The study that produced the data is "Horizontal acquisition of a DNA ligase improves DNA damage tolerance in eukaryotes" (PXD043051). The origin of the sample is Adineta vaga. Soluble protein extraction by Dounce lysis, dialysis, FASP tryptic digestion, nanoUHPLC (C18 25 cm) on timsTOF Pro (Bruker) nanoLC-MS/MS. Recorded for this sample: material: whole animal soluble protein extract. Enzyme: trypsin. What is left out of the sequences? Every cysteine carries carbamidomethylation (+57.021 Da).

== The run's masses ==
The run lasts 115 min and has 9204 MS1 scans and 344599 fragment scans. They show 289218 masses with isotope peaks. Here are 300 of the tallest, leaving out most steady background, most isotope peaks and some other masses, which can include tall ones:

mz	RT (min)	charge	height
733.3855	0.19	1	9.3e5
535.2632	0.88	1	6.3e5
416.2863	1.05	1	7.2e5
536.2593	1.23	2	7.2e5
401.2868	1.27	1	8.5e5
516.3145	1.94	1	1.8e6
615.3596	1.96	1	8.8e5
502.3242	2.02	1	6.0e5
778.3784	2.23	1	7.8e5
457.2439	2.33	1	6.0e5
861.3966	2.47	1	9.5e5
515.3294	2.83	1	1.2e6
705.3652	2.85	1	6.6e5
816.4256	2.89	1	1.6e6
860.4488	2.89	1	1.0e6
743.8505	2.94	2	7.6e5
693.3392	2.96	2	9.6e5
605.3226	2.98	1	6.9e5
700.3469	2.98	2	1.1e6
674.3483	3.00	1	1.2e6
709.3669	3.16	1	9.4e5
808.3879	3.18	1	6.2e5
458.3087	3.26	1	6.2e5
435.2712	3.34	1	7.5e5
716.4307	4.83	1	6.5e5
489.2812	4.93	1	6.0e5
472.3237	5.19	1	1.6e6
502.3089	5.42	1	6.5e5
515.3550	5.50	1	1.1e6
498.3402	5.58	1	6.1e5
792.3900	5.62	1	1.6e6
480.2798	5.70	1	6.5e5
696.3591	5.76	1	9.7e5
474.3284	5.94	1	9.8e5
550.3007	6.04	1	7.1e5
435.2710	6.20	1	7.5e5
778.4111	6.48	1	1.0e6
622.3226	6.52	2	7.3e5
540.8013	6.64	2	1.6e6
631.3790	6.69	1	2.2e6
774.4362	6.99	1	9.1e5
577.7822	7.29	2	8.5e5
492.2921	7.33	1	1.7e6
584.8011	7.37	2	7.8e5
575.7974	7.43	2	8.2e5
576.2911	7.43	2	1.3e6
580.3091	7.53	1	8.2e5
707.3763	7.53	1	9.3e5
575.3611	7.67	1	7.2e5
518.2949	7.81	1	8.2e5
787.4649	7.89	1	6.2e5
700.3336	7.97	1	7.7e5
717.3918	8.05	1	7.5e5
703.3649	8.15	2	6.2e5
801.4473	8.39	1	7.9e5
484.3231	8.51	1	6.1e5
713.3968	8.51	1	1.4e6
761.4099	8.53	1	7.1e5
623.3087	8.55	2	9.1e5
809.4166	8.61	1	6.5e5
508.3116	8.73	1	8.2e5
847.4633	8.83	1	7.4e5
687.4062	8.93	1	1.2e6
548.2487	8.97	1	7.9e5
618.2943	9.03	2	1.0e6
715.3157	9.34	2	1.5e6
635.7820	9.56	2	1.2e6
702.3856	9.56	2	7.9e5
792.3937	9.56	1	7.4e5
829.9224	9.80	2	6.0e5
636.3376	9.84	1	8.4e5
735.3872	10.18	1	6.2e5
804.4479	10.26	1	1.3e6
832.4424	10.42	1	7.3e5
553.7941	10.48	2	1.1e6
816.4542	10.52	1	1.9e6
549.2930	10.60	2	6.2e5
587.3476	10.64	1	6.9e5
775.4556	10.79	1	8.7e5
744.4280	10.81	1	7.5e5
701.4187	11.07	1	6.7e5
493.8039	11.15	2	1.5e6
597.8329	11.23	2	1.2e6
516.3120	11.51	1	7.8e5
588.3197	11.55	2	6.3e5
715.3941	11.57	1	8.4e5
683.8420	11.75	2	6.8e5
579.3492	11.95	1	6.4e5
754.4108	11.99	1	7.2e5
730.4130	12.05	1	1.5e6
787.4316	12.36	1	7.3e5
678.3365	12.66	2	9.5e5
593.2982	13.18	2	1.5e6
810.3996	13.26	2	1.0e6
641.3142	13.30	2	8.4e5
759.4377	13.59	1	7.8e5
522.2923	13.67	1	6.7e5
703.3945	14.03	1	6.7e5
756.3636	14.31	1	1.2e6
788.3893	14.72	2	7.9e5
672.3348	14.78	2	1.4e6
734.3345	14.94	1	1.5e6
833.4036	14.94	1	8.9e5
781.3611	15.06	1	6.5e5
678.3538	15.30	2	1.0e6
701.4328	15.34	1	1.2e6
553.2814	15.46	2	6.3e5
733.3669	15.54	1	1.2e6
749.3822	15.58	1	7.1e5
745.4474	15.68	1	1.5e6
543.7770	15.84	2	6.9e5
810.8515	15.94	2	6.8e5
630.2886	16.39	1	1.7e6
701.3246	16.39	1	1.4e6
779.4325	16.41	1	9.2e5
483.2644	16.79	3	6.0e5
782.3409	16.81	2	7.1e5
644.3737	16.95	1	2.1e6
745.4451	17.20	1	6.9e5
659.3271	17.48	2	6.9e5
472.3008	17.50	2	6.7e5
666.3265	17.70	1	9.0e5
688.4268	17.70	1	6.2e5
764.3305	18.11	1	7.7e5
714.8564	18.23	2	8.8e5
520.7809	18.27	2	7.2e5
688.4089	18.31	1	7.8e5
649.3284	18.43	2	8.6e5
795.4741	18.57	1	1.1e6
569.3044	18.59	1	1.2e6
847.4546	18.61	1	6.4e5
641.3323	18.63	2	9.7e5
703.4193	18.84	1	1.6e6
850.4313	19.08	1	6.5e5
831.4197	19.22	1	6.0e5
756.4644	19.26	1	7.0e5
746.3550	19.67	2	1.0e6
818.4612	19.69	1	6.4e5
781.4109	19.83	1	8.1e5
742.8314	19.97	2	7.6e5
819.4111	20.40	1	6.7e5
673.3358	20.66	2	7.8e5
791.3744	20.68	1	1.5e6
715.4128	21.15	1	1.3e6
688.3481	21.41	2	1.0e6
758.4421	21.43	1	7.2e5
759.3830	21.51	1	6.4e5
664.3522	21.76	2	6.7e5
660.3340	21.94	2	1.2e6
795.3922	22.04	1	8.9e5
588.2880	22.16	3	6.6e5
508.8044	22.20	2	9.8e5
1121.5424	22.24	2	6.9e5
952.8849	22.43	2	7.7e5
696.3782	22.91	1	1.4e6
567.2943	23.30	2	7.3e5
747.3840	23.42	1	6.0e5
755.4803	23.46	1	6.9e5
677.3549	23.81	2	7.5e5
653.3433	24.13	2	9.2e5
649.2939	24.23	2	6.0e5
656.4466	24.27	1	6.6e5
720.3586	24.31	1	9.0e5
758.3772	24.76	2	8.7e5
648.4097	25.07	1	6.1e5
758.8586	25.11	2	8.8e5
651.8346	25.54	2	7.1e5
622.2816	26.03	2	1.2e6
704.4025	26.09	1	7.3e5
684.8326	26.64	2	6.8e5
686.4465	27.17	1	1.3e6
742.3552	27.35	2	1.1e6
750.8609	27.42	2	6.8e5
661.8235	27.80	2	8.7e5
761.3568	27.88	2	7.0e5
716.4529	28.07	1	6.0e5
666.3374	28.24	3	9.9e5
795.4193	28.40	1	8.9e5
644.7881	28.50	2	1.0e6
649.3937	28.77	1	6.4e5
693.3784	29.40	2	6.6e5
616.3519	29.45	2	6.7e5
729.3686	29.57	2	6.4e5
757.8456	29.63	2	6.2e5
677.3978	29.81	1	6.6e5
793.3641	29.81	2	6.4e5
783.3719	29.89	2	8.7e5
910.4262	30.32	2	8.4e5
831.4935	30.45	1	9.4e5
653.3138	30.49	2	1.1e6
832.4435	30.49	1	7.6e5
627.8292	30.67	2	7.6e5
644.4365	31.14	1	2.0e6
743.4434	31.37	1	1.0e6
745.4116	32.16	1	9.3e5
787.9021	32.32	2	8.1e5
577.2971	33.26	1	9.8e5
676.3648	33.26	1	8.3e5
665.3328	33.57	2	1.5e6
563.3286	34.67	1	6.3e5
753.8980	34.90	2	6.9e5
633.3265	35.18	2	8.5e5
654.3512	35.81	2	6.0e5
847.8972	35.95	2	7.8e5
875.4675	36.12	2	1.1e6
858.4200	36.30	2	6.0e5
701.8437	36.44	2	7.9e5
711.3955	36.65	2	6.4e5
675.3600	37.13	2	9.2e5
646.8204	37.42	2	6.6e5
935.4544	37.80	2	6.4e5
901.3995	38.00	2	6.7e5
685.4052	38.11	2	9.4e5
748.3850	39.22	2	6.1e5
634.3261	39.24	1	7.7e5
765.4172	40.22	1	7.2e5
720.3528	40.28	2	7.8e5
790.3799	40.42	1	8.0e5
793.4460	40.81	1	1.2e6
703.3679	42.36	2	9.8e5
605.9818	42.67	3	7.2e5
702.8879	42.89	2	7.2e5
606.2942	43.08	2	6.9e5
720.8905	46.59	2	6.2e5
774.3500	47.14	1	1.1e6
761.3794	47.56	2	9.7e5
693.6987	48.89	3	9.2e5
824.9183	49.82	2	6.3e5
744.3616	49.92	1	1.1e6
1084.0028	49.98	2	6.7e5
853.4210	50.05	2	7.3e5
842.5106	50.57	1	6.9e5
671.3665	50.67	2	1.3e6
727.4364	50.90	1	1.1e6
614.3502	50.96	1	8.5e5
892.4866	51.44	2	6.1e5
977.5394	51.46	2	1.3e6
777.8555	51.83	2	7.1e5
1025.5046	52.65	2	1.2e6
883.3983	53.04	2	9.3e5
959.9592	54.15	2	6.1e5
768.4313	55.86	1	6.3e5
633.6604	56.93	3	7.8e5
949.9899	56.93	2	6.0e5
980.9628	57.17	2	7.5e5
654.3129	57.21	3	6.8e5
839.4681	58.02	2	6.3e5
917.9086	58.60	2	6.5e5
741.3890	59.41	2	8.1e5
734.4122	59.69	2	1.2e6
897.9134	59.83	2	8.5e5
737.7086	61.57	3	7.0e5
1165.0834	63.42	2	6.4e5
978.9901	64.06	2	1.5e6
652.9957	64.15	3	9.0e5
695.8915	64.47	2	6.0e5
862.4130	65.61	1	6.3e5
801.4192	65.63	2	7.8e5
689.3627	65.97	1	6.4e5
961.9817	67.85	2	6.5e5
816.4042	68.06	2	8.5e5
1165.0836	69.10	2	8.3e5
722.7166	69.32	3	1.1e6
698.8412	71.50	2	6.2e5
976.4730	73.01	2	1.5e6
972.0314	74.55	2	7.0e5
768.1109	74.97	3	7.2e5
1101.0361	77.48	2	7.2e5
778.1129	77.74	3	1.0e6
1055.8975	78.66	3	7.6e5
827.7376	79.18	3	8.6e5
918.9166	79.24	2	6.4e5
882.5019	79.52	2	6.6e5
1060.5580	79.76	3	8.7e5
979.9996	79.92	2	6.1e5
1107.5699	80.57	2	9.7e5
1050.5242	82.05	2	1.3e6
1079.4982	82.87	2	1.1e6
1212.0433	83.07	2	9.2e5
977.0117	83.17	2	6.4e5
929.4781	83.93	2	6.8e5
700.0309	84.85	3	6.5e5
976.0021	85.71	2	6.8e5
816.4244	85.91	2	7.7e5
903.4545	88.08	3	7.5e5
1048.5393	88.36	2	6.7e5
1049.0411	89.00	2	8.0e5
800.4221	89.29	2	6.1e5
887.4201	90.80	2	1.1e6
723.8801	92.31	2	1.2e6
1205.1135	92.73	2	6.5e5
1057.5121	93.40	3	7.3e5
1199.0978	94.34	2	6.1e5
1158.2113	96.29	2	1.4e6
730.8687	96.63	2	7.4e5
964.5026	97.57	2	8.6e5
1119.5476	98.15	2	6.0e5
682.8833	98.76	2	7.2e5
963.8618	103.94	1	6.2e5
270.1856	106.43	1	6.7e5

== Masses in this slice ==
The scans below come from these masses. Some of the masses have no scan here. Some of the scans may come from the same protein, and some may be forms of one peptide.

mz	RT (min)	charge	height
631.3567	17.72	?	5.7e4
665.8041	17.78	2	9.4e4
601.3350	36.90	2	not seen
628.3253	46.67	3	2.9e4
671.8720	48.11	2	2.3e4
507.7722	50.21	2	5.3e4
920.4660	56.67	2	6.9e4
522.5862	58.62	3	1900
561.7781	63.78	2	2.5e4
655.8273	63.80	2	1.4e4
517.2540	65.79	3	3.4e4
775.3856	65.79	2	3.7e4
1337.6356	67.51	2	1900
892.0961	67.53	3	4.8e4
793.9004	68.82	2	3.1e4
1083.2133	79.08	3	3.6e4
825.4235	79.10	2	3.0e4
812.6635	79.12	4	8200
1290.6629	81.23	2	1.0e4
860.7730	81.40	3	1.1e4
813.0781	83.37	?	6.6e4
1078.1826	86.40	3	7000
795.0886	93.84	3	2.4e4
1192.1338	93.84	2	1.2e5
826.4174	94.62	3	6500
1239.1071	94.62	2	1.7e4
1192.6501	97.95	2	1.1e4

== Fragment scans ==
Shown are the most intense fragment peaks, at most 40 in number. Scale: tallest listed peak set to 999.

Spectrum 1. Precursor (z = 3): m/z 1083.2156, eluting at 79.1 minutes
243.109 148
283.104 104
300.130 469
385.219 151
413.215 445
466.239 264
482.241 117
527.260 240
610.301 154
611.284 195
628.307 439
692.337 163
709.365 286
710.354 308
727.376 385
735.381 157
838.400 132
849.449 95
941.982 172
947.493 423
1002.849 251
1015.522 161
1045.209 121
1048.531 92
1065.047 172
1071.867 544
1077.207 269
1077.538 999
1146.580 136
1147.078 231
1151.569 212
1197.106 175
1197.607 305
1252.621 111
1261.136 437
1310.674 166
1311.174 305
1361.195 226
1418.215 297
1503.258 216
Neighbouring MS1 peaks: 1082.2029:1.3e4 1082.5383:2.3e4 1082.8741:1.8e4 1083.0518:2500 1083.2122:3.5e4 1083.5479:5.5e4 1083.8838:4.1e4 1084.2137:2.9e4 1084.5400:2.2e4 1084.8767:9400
Annotated peaks: 1077.54 precursor-NH3+++, 300.13 b3, 413.22 b4, 628.31 b6, 1261.14 y21++, 947.49 y9, 727.38 b7, 710.35 b7-NH3, 1197.61 y20++ isotope, 1311.17 y22++ isotope, 1418.22 y24++, 709.37 b7-H2O, 1077.21 precursor-H2O+++, 466.24 y4, 527.26 b5, 1147.08 y19++ isotope, 1361.20 y23++, 1503.26 y26++, 611.28 b6-NH3, 1197.11 y20++, 941.98 y16++, 1065.05 y18++, 1310.67 y22++, 1015.52 y17++, 735.38 y13++, 610.30 b6-H2O, 385.22 a4, 243.11 b2, 1146.58 y19++, 838.40 b8-NH3, 1252.62 y21-NH3++, 283.10 b3-NH3
Leading candidate: NQGLNTVQTYVFWNIHEQKPGVLDFSGR
Est. probability: 99%
Source protein: Beta-galactosidase (EDS130_LOCUS10806, A0A813XNJ2, Adineta ricciae)

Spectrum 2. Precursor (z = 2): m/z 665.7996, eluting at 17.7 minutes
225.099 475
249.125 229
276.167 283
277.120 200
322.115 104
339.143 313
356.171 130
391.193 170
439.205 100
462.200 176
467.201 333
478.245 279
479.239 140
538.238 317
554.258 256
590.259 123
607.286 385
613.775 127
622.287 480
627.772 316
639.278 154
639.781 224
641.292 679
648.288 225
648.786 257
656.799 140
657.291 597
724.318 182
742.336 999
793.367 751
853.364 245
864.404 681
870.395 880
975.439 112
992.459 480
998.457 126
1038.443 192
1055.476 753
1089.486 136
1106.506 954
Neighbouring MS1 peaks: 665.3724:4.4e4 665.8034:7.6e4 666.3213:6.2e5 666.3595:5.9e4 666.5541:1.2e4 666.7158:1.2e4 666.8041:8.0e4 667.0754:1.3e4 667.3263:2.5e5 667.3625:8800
Annotated peaks: 1106.51 y9, 793.37 y6, 864.40 y7, 657.29 precursor-NH3++, 992.46 y8, 622.29 y10++, 225.10 b2, 607.29 y5, 467.20 b4, 538.24 b5, 339.14 b3, 478.25 y4, 853.36 b7, 724.32 b6, 656.80 precursor-H2O++, 1089.49 y9-NH3, 613.78 y10-NH3++, 590.26 y5-NH3, 975.44 y8-NH3, 322.12 b3-NH3, 439.21 a4
Leading candidate: SHNQAWEAAM(ox)R(me)
Est. probability: 85%
Competing matches: something else (15%)
Source protein: a variant or close relative of Beta-galactosidase (EDS130_LOCUS10806, A0A813XNJ2, Adineta ricciae)

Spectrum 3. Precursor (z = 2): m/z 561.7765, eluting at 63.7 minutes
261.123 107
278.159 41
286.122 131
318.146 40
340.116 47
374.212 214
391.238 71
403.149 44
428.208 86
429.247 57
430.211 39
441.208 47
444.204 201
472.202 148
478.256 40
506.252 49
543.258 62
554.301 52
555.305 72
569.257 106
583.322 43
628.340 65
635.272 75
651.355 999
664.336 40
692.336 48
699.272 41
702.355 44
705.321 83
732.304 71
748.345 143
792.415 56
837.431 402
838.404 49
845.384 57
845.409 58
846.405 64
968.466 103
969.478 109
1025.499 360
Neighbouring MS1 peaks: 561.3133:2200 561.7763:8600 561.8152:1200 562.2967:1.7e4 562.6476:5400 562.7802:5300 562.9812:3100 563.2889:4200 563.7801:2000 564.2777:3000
Annotated peaks: 651.36 y5, 837.43 y6, 1025.50 y8, 374.21 y3-NH3, 444.20 a4, 472.20 b4, 286.12 b3, 261.12 y2-NH3, 569.26 b5, 968.47 y7, 391.24 y3, 732.30 b6, 845.41 b7, 554.30 y4, 278.16 y2
Leading candidate: PGMWPYIMK
Est. probability: 99%
Source protein: Beta-galactosidase (EDS130_LOCUS10806, A0A813XNJ2, Adineta ricciae)

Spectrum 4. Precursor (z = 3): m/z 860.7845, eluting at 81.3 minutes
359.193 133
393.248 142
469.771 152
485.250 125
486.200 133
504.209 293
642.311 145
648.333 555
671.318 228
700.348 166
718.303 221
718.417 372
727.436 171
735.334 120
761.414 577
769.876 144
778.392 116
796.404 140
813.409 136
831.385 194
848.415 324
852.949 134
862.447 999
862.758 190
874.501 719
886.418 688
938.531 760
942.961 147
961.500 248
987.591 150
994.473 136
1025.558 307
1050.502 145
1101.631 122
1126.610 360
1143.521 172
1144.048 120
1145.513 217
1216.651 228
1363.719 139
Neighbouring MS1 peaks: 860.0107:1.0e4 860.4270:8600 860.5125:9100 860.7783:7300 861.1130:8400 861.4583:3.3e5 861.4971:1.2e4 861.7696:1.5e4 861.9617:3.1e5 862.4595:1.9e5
Annotated peaks: 938.53 y8, 718.42 y13++, 1126.61 y10, 1025.56 y9, 504.21 b4, 1145.51 b10, 727.44 y6, 469.77 y8++, 642.31 internal PTESNL, 486.20 b4-H2O
Leading candidate: TWSEPTESNLPVLTSPNPIEQLK
Est. probability: 90%
Source protein: Beta-galactosidase (EDS130_LOCUS10806, A0A813XNJ2, Adineta ricciae)

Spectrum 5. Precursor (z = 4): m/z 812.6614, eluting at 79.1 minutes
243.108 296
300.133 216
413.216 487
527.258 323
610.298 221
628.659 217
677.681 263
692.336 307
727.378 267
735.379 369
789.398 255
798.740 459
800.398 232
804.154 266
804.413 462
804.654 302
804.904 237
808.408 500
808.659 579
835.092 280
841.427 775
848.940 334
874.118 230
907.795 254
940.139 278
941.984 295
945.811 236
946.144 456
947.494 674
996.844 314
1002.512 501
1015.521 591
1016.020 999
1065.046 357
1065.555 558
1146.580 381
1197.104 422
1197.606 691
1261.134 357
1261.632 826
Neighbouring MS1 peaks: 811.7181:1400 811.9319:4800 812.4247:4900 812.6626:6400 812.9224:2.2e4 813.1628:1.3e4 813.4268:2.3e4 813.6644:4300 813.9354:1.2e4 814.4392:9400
The same neutral mass as scan 1, in a different charge state and at about the same time. The peaks in common include scan 1's y9, y13++, y16++, y17++, y18++, y19++, y20++ and y21++.
Annotated peaks: 1016.02 y17++ isotope, 1261.63 y21++ isotope, 1197.61 y20++ isotope, 947.49 y9, 1015.52 y17++, 808.66 precursor-NH3++++ isotope, 1065.56 y18++ isotope, 1002.51 y26+++, 808.41 precursor-NH3++++, 413.22 b4, 946.14 y24+++ isotope, 1197.10 y20++, 1146.58 y19++, 735.38 y13++, 1065.05 y18++, 1261.13 y21++, 848.94 y15++, 527.26 b5, 243.11 b2, 941.98 y16++, 727.38 b7, 907.80 y23+++, 945.81 y24+++, 874.12 y22+++, 610.30 b6-H2O, 300.13 b3
Leading candidate: NQGLNTVQTYVFWNIHEQKPGVLDFSGR
Est. probability: 99%
Source protein: Beta-galactosidase (EDS130_LOCUS10806, A0A813XNJ2, Adineta ricciae)

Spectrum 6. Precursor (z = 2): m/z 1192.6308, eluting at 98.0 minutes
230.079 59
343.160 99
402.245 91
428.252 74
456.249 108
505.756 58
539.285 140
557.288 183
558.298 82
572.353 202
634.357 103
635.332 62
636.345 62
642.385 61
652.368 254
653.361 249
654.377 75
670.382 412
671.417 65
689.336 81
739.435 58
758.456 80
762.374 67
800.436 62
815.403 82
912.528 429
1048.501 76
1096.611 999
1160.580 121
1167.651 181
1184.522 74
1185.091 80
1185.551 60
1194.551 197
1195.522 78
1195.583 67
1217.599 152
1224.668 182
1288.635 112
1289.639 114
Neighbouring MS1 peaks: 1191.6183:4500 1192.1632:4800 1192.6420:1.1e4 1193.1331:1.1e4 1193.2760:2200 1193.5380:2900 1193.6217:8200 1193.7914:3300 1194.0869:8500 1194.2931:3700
Annotated peaks: 1096.61 y11, 912.53 y9, 670.38 b6, 652.37 b6-H2O, 653.36 b6-NH3, 572.35 y5, 557.29 b5, 1224.67 y13, 1167.65 y12, 1217.60 b11, 539.29 b5-H2O, 1160.58 b10, 1289.64 b12 isotope, 1288.64 b12, 456.25 b4, 343.16 b3, 402.25 y3, 758.46 y7, 428.25 a4, 671.42 y6, 642.39 a6, 230.08 b2
Leading candidate: N(deam)NLITIFDDLGAPSPGSVGLVQR
Est. probability: 75%
Competing matches: NN(deam)LITIFDDLGAPSPGSVGLVQR (25%)
Source protein: a variant or close relative of Beta-galactosidase (EDS130_LOCUS10806, A0A813XNJ2, Adineta ricciae)

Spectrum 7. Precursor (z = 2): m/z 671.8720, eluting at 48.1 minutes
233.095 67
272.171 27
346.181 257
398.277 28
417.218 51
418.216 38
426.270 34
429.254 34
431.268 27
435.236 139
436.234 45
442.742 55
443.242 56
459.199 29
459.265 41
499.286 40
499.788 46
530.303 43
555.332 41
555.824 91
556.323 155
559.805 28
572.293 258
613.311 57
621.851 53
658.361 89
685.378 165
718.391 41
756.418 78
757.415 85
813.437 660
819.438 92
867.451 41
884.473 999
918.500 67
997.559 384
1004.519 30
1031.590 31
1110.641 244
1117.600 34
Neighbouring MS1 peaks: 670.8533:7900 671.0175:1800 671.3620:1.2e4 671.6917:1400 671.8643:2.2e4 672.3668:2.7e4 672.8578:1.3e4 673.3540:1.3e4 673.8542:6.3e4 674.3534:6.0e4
Annotated peaks: 884.47 y8, 813.44 y7, 997.56 y9, 572.29 y4, 346.18 b3, 1110.64 y10, 685.38 y5, 435.24 y3, 555.82 y10++, 658.36 b7, 756.42 y6, 233.10 b2, 443.24 y8++ isotope, 442.74 y8++, 499.79 y9++ isotope, 530.30 b5, 459.27 b4, 867.45 y8-NH3, 499.29 y9++, 429.25 internal MLIA, 431.27 a4, 272.17 y2
Leading candidate: TMLIAGAIHYPR
Est. probability: 99%
Source protein: Beta-galactosidase (EDS130_LOCUS10806, A0A813XNJ2, Adineta ricciae)

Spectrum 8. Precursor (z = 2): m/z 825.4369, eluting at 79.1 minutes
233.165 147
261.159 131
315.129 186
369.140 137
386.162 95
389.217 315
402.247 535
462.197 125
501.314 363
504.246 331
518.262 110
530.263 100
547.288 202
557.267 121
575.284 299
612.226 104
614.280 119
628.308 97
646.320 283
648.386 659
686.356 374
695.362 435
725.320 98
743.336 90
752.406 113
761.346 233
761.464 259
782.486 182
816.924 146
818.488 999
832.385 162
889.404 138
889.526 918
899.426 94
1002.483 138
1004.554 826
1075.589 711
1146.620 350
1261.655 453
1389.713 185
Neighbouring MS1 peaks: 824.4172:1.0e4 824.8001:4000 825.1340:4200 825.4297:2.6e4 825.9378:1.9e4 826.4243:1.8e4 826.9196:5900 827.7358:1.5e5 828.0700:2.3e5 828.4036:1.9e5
Annotated peaks: 818.49 y7, 889.53 y8, 1004.55 y9, 1075.59 y10, 648.39 y5, 402.25 y3, 1261.66 y12, 695.36 y13++, 686.36 y13-H2O++, 501.31 y4, 1146.62 y11, 504.25 b4, 389.22 b3, 575.28 b5, 646.32 b6, 761.46 y6, 761.35 b7, 547.29 a5, 315.13 internal QDA, 1389.71 y13, 832.39 b8, 233.17 a2, 816.92 precursor-NH3++, 889.40 b9, 1002.48 b10, 261.16 b2, 557.27 b5-H2O, 628.31 b6-H2O, 743.34 b7-H2O
Leading candidate: FLQDAADAGLFVNLR
Est. probability: 99%
Source protein: Beta-galactosidase (EDS130_LOCUS10806, A0A813XNJ2, Adineta ricciae)

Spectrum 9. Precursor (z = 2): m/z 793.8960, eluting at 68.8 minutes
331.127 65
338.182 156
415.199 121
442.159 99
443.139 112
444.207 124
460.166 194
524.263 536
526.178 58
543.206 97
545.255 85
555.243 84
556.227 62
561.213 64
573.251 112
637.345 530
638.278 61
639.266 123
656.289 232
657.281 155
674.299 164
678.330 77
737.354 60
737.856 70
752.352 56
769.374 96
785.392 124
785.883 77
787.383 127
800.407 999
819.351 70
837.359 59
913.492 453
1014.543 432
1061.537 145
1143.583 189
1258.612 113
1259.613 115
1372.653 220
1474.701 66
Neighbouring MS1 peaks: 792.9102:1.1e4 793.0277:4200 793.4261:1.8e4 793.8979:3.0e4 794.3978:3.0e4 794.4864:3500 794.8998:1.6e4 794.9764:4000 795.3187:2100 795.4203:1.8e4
Annotated peaks: 800.41 y5, 524.26 y3, 637.35 y4, 913.49 y6, 1014.54 y7, 656.29 b6-H2O, 1372.65 y10, 460.17 internal TNDE, 1143.58 y8, 674.30 b6, 338.18 y2, 787.38 b7, 444.21 b4, 1259.61 y9 isotope, 1258.61 y9, 573.25 b5, 769.37 b7-H2O, 545.26 a5, 555.24 b5-H2O, 737.86 y11++ isotope, 331.13 internal TND, 556.23 b5-NH3, 737.35 y11++
Leading candidate: ITNDETIYLWYR
Est. probability: 65%
Competing matches: LTNDETIYLWYR (35%)
Source protein: Beta-galactosidase (EDS130_LOCUS10806, A0A813XNJ2, Adineta ricciae)

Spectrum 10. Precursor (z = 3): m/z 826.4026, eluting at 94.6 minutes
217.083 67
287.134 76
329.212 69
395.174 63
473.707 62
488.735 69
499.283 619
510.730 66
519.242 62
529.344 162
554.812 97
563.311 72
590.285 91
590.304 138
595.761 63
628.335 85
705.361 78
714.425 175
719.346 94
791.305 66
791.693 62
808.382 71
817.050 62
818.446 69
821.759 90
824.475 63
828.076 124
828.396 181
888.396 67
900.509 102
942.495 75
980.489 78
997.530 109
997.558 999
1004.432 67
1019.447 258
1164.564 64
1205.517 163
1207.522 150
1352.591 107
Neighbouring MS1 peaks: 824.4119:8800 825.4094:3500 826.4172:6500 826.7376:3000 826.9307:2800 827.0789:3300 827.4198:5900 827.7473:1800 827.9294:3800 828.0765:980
Annotated peaks: 997.56 y9, 499.28 y9++, 1019.45 b9, 714.43 y7, 1205.52 b10, 529.34 y5, 590.30 b5, 1352.59 b11, 900.51 y8, 719.35 b6, 628.34 y11-NH3++, 563.31 y10++
Leading candidate: PMLFTENEGWFQPWGQAVAIR
Est. probability: 90%
Source protein: a variant or close relative of Beta-galactosidase (EDS130_LOCUS10806, A0A813XNJ2, Adineta ricciae)

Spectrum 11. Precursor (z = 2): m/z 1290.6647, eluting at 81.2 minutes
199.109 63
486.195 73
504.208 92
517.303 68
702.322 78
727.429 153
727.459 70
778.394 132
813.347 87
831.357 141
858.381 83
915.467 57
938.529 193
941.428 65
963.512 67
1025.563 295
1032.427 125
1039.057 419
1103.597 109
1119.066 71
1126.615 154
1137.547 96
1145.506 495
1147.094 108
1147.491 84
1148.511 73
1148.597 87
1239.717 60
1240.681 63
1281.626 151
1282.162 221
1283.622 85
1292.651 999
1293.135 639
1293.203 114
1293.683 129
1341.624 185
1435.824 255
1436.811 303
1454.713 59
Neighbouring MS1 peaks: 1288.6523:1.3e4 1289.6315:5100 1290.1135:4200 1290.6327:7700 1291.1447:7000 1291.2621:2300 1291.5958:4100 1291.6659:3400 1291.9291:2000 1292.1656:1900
The same neutral mass as scan 4, in a different charge state and at about the same time. Recurring here: that scan's b4, b10, y6, y8, y9 and y10.
Annotated peaks: 1145.51 b10, 1039.06 y19++, 1025.56 y9, 1435.82 y13, 1282.16 precursor-NH3++, 938.53 y8, 1341.62 b12, 1126.62 y10, 727.43 y6, 831.36 b7, 1032.43 b9, 1103.60 y20++, 1147.09 y21++, 504.21 b4, 813.35 b7-H2O, 702.32 b6, 486.20 b4-H2O, 517.30 y4, 199.11 internal PT, 1239.72 y11, 1454.71 b13
Leading candidate: TWSEPTESNLPVLTSPNPIEQLK
Est. probability: 99%
Source protein: Beta-galactosidase (EDS130_LOCUS10806, A0A813XNJ2, Adineta ricciae)

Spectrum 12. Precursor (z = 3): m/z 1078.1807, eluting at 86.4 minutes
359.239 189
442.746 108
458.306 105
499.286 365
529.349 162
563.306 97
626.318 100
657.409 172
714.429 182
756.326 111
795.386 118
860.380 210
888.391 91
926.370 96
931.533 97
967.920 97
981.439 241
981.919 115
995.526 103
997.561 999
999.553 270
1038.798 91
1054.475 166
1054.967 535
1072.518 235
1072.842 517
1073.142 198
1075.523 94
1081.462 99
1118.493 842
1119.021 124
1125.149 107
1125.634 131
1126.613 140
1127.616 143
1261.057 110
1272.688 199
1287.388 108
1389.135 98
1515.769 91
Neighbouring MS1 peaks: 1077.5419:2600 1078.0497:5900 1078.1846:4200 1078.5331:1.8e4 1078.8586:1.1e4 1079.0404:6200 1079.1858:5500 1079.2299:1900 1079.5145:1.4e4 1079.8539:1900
Compared with scan 10, the neutral mass is about 755.33 Da heavier. The peaks in common include scan 10's y5, y7, y9, y9++ and y10++.
Annotated peaks: 997.56 y9, 1118.49 b18++, 499.29 y9++, 1072.52 precursor-NH3+++, 1272.69 y11, 359.24 y3, 714.43 y7, 657.41 y6, 1054.48 b17++, 529.35 y5, 1125.63 y10, 756.33 b6, 458.31 y4, 563.31 y10++, 1515.77 y13
Leading candidate: HDYPDKPMLFTENEGWFQPWGQAVAIR
Est. probability: 90%
Source protein: a variant or close relative of Beta-galactosidase (EDS130_LOCUS10806, A0A813XNJ2, Adineta ricciae)

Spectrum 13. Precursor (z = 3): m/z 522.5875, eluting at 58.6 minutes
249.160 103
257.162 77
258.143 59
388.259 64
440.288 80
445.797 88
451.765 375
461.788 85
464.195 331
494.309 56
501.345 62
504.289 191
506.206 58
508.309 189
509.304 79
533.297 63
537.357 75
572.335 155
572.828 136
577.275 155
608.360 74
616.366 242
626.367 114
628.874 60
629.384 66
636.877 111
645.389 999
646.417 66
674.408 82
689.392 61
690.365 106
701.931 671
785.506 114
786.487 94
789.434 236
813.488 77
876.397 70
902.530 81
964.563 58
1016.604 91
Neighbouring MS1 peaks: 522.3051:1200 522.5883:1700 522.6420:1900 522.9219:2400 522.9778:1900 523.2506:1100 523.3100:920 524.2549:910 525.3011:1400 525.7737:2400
Annotated peaks: 464.20 b3, 504.29 y4, 577.28 b4, 626.37 y5-CH4SO, 690.37 y5, 440.29 y4-CH4SO, 876.40 b7
Leading candidate: YYHIPSDWLM(ox)PK
Est. probability: 90%
Source protein: Beta-galactosidase (EDS130_LOCUS10806, A0A813XNJ2, Adineta ricciae)

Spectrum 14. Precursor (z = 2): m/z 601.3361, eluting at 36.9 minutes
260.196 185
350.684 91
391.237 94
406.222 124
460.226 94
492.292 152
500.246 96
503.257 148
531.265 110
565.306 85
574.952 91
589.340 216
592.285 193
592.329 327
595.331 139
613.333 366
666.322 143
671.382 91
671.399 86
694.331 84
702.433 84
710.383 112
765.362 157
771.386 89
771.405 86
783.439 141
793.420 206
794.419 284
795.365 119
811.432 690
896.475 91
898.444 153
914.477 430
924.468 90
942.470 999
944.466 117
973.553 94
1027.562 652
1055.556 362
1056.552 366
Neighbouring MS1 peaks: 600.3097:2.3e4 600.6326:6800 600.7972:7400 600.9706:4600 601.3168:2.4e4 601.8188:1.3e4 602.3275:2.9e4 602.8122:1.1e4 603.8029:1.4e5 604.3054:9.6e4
Annotated peaks: 942.47 b8, 811.43 b7, 1027.56 a9, 914.48 a8, 613.33 b5, 1056.55 b9 isotope, 1055.56 b9, 592.33 precursor-H2O++, 794.42 b7-NH3, 589.34 y5, 793.42 b7-H2O, 260.20 y2, 492.29 y4, 783.44 a7, 595.33 b5-H2O, 406.22 b7++, 710.38 b6, 500.25 b4, 391.24 y3, 973.55 y8, 924.47 b8-H2O, 702.43 y6
Leading candidate: EVDRLPTMIK
Est. probability: 99%
Source protein: Dolichyl-phosphate beta-glucosyltransferase (VCS650_LOCUS16303, A0A814J4B0, Adineta steineri)

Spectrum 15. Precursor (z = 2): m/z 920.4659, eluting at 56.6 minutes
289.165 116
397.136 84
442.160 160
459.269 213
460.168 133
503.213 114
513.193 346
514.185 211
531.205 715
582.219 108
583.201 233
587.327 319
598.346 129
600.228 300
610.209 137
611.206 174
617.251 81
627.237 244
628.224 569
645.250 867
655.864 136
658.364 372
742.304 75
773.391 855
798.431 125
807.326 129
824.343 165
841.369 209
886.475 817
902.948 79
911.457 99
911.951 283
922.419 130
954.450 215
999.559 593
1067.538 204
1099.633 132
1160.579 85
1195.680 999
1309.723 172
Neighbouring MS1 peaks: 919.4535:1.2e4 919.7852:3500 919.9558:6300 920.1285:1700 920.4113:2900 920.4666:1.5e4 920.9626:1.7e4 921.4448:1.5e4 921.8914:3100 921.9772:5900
Annotated peaks: 1195.68 y11, 645.25 b6, 773.39 y7, 886.48 y8, 531.21 b5, 999.56 y9, 628.22 b6-NH3, 658.36 y6, 513.19 b5-H2O, 587.33 y5, 911.95 precursor-NH3++, 627.24 b6-H2O, 954.45 b9, 459.27 y4, 841.37 b8, 1067.54 b10, 1309.72 y12, 824.34 b8-NH3, 442.16 b4-H2O, 460.17 b4, 598.35 y11++, 798.43 y15++, 289.17 y2, 503.21 a5, 911.46 precursor-H2O++, 617.25 a6, 742.30 b7
Leading candidate: EDTNANPVLLDAQGLNR
Est. probability: 99%
Source protein: Beta-galactosidase (EDS130_LOCUS10806, A0A813XNJ2, Adineta ricciae)

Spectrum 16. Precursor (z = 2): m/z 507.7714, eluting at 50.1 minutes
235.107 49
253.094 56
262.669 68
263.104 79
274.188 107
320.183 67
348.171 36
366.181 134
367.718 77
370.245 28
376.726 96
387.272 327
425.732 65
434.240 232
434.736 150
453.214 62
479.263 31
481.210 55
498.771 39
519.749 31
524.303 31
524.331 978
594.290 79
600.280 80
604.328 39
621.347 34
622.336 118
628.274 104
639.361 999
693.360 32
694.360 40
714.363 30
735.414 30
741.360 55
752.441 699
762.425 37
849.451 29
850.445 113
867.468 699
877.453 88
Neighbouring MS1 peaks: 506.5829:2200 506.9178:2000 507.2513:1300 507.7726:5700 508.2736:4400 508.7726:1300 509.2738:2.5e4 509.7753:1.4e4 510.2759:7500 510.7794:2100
Annotated peaks: 639.36 y5, 524.33 y4, 867.47 y7, 752.44 y6, 387.27 y3, 434.24 y7++, 366.18 internal LDH, 622.34 y5-NH3, 850.45 y7-NH3, 274.19 y2, 628.27 b5, 376.73 y6++, 600.28 a5, 263.10 b2, 367.72 y6-H2O++, 262.67 y4++, 320.18 y5++, 425.73 y7-NH3++, 253.09 internal DH, 741.36 b6, 235.11 a2, 498.77 precursor-H2O++, 621.35 y5-H2O, 479.26 internal LDHL, 735.41 y6-NH3, 849.45 y7-H2O, 370.25 y3-NH3
Leading candidate: FDLDHLVR
Est. probability: 50%
Competing matches: FDLDHIVR (50%)
Source protein: Beta-galactosidase (EDS130_LOCUS10806, A0A813XNJ2, Adineta ricciae)

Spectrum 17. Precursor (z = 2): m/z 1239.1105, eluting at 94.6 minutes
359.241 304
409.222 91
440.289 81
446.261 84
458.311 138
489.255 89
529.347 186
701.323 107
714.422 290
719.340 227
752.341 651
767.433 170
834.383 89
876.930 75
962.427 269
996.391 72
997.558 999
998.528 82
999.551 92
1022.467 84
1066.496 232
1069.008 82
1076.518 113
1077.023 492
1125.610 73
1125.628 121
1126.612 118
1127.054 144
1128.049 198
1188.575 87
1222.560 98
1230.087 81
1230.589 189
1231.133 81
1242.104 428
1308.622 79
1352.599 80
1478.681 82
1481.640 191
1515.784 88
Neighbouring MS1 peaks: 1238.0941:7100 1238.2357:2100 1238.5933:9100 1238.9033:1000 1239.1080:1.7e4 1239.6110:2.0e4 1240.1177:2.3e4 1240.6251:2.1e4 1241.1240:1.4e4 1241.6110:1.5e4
Same neutral mass as scan 10, at another charge and at about the same time. Shared peaks include scan 10's b6, b11, y5, y7 and y9.
Annotated peaks: 997.56 y9, 359.24 y3, 714.42 y7, 962.43 b8, 719.34 b6, 1230.59 precursor-NH3++, 529.35 y5, 458.31 y4, 701.32 b6-H2O, 489.26 b4, 1515.78 y13, 1230.09 precursor-H2O++, 1352.60 b11, 1125.61 y10
Leading candidate: PMLFTENEGWFQPWGQAVAIR
Est. probability: 90%
Source protein: a variant or close relative of Beta-galactosidase (EDS130_LOCUS10806, A0A813XNJ2, Adineta ricciae)

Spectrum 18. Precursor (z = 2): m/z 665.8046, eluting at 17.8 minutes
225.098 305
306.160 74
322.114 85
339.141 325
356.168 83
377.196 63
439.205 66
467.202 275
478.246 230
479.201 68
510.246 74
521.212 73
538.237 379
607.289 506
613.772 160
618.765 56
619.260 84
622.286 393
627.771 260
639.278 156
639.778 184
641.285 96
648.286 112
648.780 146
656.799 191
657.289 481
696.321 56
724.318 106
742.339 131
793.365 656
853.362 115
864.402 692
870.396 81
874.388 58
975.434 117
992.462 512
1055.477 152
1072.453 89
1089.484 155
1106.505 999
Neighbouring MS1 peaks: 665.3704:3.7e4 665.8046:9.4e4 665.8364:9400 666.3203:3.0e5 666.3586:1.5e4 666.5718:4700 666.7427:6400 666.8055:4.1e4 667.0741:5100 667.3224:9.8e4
Same precursor as scan 2 and at about the same time. Shared peaks include scan 2's b7, y4, y5, y6, y7, y8, y9 and y10++.
Annotated peaks: 1106.51 y9, 864.40 y7, 793.37 y6, 992.46 y8, 607.29 y5, 657.29 precursor-NH3++, 622.29 y10++, 538.24 b5, 339.14 b3, 225.10 b2, 467.20 b4, 478.25 y4, 656.80 precursor-H2O++, 613.77 y10-NH3++, 1089.48 y9-NH3, 975.43 y8-NH3, 853.36 b7, 724.32 b6, 322.11 b3-NH3, 510.25 a5, 521.21 b5-NH3, 439.21 a4, 696.32 a6
Leading candidate: SHNQAWEAAM(ox)R(me)
Est. probability: 85%
Competing matches: something else (15%)
Source protein: a variant or close relative of Beta-galactosidase (EDS130_LOCUS10806, A0A813XNJ2, Adineta ricciae)

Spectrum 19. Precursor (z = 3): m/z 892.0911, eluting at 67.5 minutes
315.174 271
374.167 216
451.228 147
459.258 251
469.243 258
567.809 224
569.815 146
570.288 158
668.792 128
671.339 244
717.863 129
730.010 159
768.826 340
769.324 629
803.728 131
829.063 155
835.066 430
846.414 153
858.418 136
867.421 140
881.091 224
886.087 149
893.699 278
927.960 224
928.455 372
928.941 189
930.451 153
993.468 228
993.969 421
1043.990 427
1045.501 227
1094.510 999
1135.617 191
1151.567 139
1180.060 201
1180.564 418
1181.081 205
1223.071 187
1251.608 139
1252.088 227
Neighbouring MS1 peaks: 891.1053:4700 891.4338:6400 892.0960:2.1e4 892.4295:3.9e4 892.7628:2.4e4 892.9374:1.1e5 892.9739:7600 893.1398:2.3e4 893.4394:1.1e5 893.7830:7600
Annotated peaks: 1094.51 b22++, 1043.99 y19++, 993.97 y18++ isotope, 928.46 y9, 469.24 b6-H2O, 671.34 b8-H2O, 993.47 y18++, 927.96 y17++, 374.17 b5, 1223.07 y23++, 570.29 b7-H2O, 846.41 y16++, 886.09 precursor-H2O+++, 1251.61 y24++
Leading candidate: TAGSGITTMYADDVLLHADGTPNEPK
Est. probability: 90%
Source protein: Beta-galactosidase (EDS130_LOCUS10806, A0A813XNJ2, Adineta ricciae)

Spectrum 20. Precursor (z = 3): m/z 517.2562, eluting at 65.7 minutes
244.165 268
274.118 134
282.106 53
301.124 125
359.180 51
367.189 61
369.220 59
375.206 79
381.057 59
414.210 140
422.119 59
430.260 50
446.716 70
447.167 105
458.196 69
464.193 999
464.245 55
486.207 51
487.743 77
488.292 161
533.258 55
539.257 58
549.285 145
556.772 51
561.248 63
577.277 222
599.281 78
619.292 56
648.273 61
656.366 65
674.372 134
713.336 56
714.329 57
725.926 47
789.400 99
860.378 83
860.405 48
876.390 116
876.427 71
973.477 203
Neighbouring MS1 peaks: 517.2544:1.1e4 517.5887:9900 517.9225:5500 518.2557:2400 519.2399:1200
Relative to scan 13, the neutral mass is about 15.99 Da lighter. Recurring here: that scan's b3, b4 and b7. Moved by the same mass: that scan's y4 to 488.29, y5 to 674.37.
Annotated peaks: 464.19 b3, 244.17 y2, 577.28 b4, 973.48 y8, 488.29 y4, 549.29 a4, 674.37 y5, 876.39 b7, 789.40 y6, 375.21 y3, 599.28 internal PSDWL, 876.43 y7
Leading candidate: YYHIPSDWLMPK
Est. probability: 99%
Source protein: Beta-galactosidase (EDS130_LOCUS10806, A0A813XNJ2, Adineta ricciae)

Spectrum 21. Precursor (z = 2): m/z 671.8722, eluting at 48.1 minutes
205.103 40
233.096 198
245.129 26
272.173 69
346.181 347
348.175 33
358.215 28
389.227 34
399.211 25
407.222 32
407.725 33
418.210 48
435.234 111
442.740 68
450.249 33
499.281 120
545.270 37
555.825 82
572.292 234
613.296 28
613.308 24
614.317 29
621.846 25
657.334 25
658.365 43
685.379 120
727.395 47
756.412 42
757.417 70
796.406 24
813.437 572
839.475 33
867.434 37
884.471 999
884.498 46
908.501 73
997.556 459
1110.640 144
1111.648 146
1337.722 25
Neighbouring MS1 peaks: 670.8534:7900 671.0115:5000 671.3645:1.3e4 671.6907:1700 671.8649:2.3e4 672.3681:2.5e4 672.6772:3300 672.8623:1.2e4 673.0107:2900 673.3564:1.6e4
Same precursor as scan 7 and at about the same time. Recurring here: that scan's y6, y7, y8, y8++, y9, y9++, y10 and y10++.
Annotated peaks: 884.47 y8, 813.44 y7, 997.56 y9, 346.18 b3, 572.29 y4, 233.10 b2, 1111.65 y10 isotope, 1110.64 y10, 685.38 y5, 499.28 y9++, 435.23 y3, 555.83 y10++, 908.50 b9, 272.17 y2, 442.74 y8++, 418.21 y3-NH3, 658.37 b7, 756.41 y6, 205.10 a2, 407.73 y7++ isotope, 407.22 y7++, 358.22 internal MLI, 245.13 internal ML, 796.41 y7-NH3
Leading candidate: TMLIAGAIHYPR
Est. probability: 99%
Source protein: Beta-galactosidase (EDS130_LOCUS10806, A0A813XNJ2, Adineta ricciae)

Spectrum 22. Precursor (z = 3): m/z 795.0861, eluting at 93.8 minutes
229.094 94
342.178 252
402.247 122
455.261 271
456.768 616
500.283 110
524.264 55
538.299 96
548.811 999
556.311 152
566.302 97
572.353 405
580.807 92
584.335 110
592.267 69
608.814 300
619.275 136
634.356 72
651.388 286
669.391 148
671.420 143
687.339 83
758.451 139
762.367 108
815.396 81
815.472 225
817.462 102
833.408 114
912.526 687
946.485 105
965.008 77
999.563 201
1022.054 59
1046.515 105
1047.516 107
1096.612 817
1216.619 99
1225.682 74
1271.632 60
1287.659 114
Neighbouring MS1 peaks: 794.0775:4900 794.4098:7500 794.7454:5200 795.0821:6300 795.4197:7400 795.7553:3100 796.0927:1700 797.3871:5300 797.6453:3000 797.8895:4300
Annotated peaks: 548.81 y11++, 1096.61 y11, 912.53 y9, 456.77 y9++, 572.35 y5, 651.39 b6-H2O, 455.26 b4, 342.18 b3, 815.47 y8, 999.56 y10, 556.31 b5, 669.39 b6, 671.42 y6, 758.45 y7, 402.25 y3, 1287.66 b12, 584.34 y12++, 500.28 y10++, 1047.52 b9 isotope, 1046.52 b9, 1216.62 b11, 538.30 b5-H2O, 229.09 b2, 965.01 y19++
Leading candidate: NNLITIFDDLGAPSPGSVGLVQR
Est. probability: 90%
Source protein: a variant or close relative of Beta-galactosidase (EDS130_LOCUS10806, A0A813XNJ2, Adineta ricciae)

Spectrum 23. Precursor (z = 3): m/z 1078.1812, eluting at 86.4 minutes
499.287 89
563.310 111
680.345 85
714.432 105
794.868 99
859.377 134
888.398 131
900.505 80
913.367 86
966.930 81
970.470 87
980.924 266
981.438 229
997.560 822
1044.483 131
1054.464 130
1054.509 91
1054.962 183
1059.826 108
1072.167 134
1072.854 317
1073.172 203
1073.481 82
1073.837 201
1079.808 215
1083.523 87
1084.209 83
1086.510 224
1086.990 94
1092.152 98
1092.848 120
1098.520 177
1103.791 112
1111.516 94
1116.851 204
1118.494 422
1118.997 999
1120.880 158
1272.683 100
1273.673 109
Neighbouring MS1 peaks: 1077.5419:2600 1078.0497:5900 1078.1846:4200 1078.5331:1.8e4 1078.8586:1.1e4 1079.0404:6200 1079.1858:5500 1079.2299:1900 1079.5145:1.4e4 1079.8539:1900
The same precursor as scan 12 and at about the same time. Recurring here: scan 12's b17++, b18++, y7, y9, y9++, y10++ and y11.
Annotated peaks: 1119.00 b18++ isotope, 997.56 y9, 1118.49 b18++, 980.92 b16++, 1054.96 b17++ isotope, 1072.17 precursor-H2O+++, 859.38 b14++, 1054.46 b17++, 563.31 y10++, 714.43 y7, 1272.68 y11, 794.87 b13++, 499.29 y9++, 900.51 y8
Leading candidate: HDYPDKPMLFTENEGWFQPWGQAVAIR
Est. probability: 90%
Source protein: a variant or close relative of Beta-galactosidase (EDS130_LOCUS10806, A0A813XNJ2, Adineta ricciae)

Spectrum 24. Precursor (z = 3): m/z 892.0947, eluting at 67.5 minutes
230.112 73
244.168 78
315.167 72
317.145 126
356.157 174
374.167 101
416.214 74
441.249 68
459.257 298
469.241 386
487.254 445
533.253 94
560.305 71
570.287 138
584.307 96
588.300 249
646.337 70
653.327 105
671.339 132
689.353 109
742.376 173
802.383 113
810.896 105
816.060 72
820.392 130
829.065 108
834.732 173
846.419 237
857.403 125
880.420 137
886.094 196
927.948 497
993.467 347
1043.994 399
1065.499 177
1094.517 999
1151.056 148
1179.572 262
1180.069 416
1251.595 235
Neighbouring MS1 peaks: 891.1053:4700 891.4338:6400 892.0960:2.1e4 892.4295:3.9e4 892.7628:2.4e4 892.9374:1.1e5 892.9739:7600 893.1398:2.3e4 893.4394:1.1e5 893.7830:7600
The same precursor as scan 19 and at about the same time. Recurring here: that scan's b5, b22++, y16++, y17++, y18++, y19++ and y24++.
Annotated peaks: 1094.52 b22++, 927.95 y17++, 487.25 b6, 1180.07 y22++ isotope, 1043.99 y19++, 469.24 b6-H2O, 993.47 y18++, 459.26 a6, 1179.57 y22++, 588.30 b7, 846.42 y16++, 1251.60 y24++, 886.09 precursor-H2O+++, 1065.50 y10, 356.16 b5-H2O, 742.38 y7, 834.73 y24+++, 1151.06 y21++, 570.29 b7-H2O, 671.34 b8-H2O, 820.39 b9, 317.15 b4, 857.40 y8, 802.38 b9-H2O, 689.35 b8, 810.90 y15++, 374.17 b5, 584.31 y5, 533.25 y10++, 244.17 y2, 230.11 b3, 315.17 internal GSGI, 560.31 a7, 646.34 y12++
Leading candidate: TAGSGITTMYADDVLLHADGTPNEPK
Est. probability: 99%
Source protein: Beta-galactosidase (EDS130_LOCUS10806, A0A813XNJ2, Adineta ricciae)

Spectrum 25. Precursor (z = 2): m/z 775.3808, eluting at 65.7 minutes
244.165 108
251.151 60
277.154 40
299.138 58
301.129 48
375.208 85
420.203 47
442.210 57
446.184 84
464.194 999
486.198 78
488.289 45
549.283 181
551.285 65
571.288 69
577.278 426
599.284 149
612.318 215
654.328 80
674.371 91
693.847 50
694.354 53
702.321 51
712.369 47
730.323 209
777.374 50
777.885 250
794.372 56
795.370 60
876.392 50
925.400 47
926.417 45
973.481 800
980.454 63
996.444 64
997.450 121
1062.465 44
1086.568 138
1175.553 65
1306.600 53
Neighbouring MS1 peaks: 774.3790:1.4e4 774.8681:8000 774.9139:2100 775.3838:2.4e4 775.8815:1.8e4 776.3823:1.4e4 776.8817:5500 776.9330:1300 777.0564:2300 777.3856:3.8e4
The same neutral mass as scan 20, at another charge and at about the same time. Recurring here: that scan's b3, b4, b7, y2, y3, y4, y5 and y8.
Annotated peaks: 464.19 b3, 973.48 y8, 577.28 b4, 612.32 y10++, 730.32 internal PSDWLM, 549.28 a4, 599.28 internal PSDWL, 1086.57 y9, 244.17 y2, 674.37 y5, 375.21 y3, 446.18 b3-H2O, 486.20 internal PSDW, 1175.55 b9, 251.15 internal HI, 299.14 a2, 1306.60 b10, 694.35 y11++ isotope, 702.32 b11++, 693.85 y11++, 876.39 b7, 301.13 internal YH, 488.29 y4, 1062.47 b8
Leading candidate: YYHIPSDWLMPK
Est. probability: 99%
Source protein: Beta-galactosidase (EDS130_LOCUS10806, A0A813XNJ2, Adineta ricciae)

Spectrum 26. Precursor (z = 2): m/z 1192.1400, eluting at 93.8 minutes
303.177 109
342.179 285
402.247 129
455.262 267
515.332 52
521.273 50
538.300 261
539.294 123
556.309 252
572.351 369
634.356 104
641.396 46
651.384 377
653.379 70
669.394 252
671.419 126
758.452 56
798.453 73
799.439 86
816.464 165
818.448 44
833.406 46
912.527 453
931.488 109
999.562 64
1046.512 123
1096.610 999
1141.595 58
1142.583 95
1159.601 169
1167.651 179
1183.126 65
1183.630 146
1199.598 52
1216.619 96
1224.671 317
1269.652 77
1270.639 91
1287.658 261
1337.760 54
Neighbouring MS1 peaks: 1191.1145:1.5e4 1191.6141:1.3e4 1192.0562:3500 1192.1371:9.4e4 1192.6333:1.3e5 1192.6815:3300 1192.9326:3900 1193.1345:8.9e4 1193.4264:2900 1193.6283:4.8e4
Same neutral mass as scan 22, in a different charge state and at about the same time. Shared peaks include that scan's b12, y3, y5, y6, y7, y9, y10 and y11.
Annotated peaks: 1096.61 y11, 912.53 y9, 651.38 b6-H2O, 572.35 y5, 1224.67 y13, 342.18 b3, 455.26 b4, 1287.66 b12, 538.30 b5-H2O, 669.39 b6, 556.31 b5, 1167.65 y12, 1159.60 b10, 816.46 b7, 1183.63 precursor-NH3++, 402.25 y3, 671.42 y6, 1046.51 b9, 303.18 y2, 931.49 b8, 1216.62 b11, 1142.58 b10-NH3, 1270.64 b12-NH3, 799.44 b7-NH3, 1269.65 b12-H2O, 798.45 b7-H2O, 1183.13 precursor-H2O++, 999.56 y10, 1141.60 b10-H2O, 758.45 y7, 1337.76 y14, 1199.60 b11-NH3, 515.33 y4, 641.40 a6
Leading candidate: NNLITIFDDLGAPSPGSVGLVQR
Est. probability: 99%
Source protein: a variant or close relative of Beta-galactosidase (EDS130_LOCUS10806, A0A813XNJ2, Adineta ricciae)

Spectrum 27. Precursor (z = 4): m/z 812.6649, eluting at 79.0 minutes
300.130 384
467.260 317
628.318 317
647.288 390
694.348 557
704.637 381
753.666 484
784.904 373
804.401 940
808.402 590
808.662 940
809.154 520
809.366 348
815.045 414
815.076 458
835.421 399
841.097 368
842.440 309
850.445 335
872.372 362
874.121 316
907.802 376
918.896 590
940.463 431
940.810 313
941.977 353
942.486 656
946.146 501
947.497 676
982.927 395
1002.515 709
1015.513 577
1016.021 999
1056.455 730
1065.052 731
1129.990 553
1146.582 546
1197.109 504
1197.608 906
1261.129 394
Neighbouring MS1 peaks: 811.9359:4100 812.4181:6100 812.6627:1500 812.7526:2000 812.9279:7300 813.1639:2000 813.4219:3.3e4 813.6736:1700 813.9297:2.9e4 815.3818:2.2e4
Same neutral mass as scan 1, in a different charge state and at about the same time. Recurring here: that scan's b3, y9, y16++, y17++, y18++, y19++, y20++ and y21++.
Annotated peaks: 1016.02 y17++ isotope, 1197.61 y20++ isotope, 1065.05 y18++, 1002.52 y26+++, 947.50 y9, 942.49 y16++ isotope, 808.40 precursor-NH3++++, 1015.51 y17++, 694.35 y6, 1146.58 y19++, 1197.11 y20++, 1261.13 y21++, 300.13 b3, 907.80 y23+++, 841.10 y21+++, 941.98 y16++, 850.45 y8, 628.32 y16+++, 874.12 y22+++
Leading candidate: NQGLNTVQTYVFWNIHEQKPGVLDFSGR
Est. probability: 90%
Source protein: Beta-galactosidase (EDS130_LOCUS10806, A0A813XNJ2, Adineta ricciae)

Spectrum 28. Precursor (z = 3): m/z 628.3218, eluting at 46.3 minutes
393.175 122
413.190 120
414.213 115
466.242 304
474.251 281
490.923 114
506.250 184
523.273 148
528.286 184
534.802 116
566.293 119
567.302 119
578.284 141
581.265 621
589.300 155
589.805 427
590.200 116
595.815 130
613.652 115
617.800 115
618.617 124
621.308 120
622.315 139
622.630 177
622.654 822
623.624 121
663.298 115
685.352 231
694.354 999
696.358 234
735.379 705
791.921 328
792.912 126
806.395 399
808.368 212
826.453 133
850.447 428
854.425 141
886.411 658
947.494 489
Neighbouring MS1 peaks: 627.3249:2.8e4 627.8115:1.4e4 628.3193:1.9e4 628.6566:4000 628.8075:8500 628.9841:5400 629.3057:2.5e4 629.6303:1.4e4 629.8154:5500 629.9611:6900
Relative to scan 1, the neutral mass is about 1364.68 Da lighter. The peaks in common include scan 1's y4, y9 and y13++.
Annotated peaks: 694.35 y6, 622.65 precursor-NH3+++, 735.38 y13++, 581.27 y5, 947.49 y9, 850.45 y8, 791.92 y14++, 466.24 y4, 474.25 y9++, 808.37 b6, 528.29 y14+++, 622.32 precursor-H2O+++, 566.29 y15+++, 414.21 b3
Leading candidate: WNIHEQKPGVLDFSGR
Est. probability: 99%
Source protein: Beta-galactosidase (EDS130_LOCUS10806, A0A813XNJ2, Adineta ricciae)

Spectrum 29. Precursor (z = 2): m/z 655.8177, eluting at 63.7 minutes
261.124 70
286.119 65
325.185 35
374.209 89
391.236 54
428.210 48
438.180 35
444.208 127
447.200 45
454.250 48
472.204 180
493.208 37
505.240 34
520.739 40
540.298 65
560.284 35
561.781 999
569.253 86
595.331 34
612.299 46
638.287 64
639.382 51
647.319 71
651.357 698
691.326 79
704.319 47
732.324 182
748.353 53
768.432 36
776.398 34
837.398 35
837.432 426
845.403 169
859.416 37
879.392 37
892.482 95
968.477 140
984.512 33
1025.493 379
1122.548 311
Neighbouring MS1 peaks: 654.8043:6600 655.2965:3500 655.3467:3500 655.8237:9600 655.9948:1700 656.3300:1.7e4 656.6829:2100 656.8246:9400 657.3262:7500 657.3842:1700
Compared with scan 3, this peptide measures about 188.08 Da heavier. The two peak together, so the shorter may have broken off the longer in the ion source. Shared peaks include scan 3's y3, y5, y6, y7 and y8.
Annotated peaks: 561.78 y9++, 651.36 y5, 837.43 y6, 1025.49 y8, 1122.55 y9, 472.20 internal PGMW, 968.48 y7, 374.21 y3-NH3, 569.25 internal PGMWP, 261.12 y2-NH3, 286.12 internal PGM, 391.24 y3, 612.30 y10++, 447.20 internal WPY, 560.28 internal WPYI
Leading candidate: STPGMWPYIMK
Est. probability: 99%
Source protein: Beta-galactosidase (EDS130_LOCUS10806, A0A813XNJ2, Adineta ricciae)

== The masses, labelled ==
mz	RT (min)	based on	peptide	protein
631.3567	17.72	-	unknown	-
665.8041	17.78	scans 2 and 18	SHNQAWEAAM(ox)R(me)	a variant or close relative of Beta-galactosidase (A0A813XNJ2)
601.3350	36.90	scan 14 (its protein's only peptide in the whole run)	EVDRLPTMIK	Dolichyl-phosphate beta-glucosyltransferase (A0A814J4B0) (rests on one peptide)
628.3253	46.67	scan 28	WNIHEQKPGVLDFSGR	Beta-galactosidase (A0A813XNJ2)
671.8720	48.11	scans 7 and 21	TMLIAGAIHYPR	Beta-galactosidase (A0A813XNJ2)
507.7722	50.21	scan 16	FDLDHLVR (I or L uncertain)	Beta-galactosidase (A0A813XNJ2)
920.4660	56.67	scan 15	EDTNANPVLLDAQGLNR	Beta-galactosidase (A0A813XNJ2)
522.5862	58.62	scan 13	YYHIPSDWLM(ox)PK	Beta-galactosidase (A0A813XNJ2)
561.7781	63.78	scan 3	PGMWPYIMK	Beta-galactosidase (A0A813XNJ2)
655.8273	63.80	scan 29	STPGMWPYIMK	Beta-galactosidase (A0A813XNJ2)
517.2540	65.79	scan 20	YYHIPSDWLMPK	Beta-galactosidase (A0A813XNJ2)
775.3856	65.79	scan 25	YYHIPSDWLMPK	Beta-galactosidase (A0A813XNJ2)
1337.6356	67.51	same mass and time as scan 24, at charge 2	TAGSGITTMYADDVLLHADGTPNEPK	Beta-galactosidase (A0A813XNJ2)
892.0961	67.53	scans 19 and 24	TAGSGITTMYADDVLLHADGTPNEPK	Beta-galactosidase (A0A813XNJ2)
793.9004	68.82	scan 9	ITNDETIYLWYR (I or L uncertain)	Beta-galactosidase (A0A813XNJ2)
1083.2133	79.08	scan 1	NQGLNTVQTYVFWNIHEQKPGVLDFSGR	Beta-galactosidase (A0A813XNJ2)
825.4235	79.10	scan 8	FLQDAADAGLFVNLR	Beta-galactosidase (A0A813XNJ2)
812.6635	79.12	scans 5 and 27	NQGLNTVQTYVFWNIHEQKPGVLDFSGR	Beta-galactosidase (A0A813XNJ2)
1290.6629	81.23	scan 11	TWSEPTESNLPVLTSPNPIEQLK	Beta-galactosidase (A0A813XNJ2)
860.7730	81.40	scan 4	TWSEPTESNLPVLTSPNPIEQLK	Beta-galactosidase (A0A813XNJ2)
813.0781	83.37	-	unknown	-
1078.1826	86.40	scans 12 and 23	HDYPDKPMLFTENEGWFQPWGQAVAIR	a variant or close relative of Beta-galactosidase (A0A813XNJ2)
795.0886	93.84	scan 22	NNLITIFDDLGAPSPGSVGLVQR	a variant or close relative of Beta-galactosidase (A0A813XNJ2)
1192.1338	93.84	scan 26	NNLITIFDDLGAPSPGSVGLVQR	a variant or close relative of Beta-galactosidase (A0A813XNJ2)
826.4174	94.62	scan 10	PMLFTENEGWFQPWGQAVAIR	a variant or close relative of Beta-galactosidase (A0A813XNJ2)
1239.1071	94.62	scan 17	PMLFTENEGWFQPWGQAVAIR	a variant or close relative of Beta-galactosidase (A0A813XNJ2)
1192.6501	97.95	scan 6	N(deam)NLITIFDDLGAPSPGSVGLVQR (site uncertain)	a variant or close relative of Beta-galactosidase (A0A813XNJ2)

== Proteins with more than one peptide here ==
- Scans 1, 2, 3, 4, 5, 6, 7, 8, 9, 10, 11, 12, 13, 15, 16, 17, 18, 19, 20, 21, 22, 23, 24, 25, 26, 27, 28 and 29: 16 peptides of Beta-galactosidase (EDS130_LOCUS10806, A0A813XNJ2, Adineta ricciae) or of its close relatives.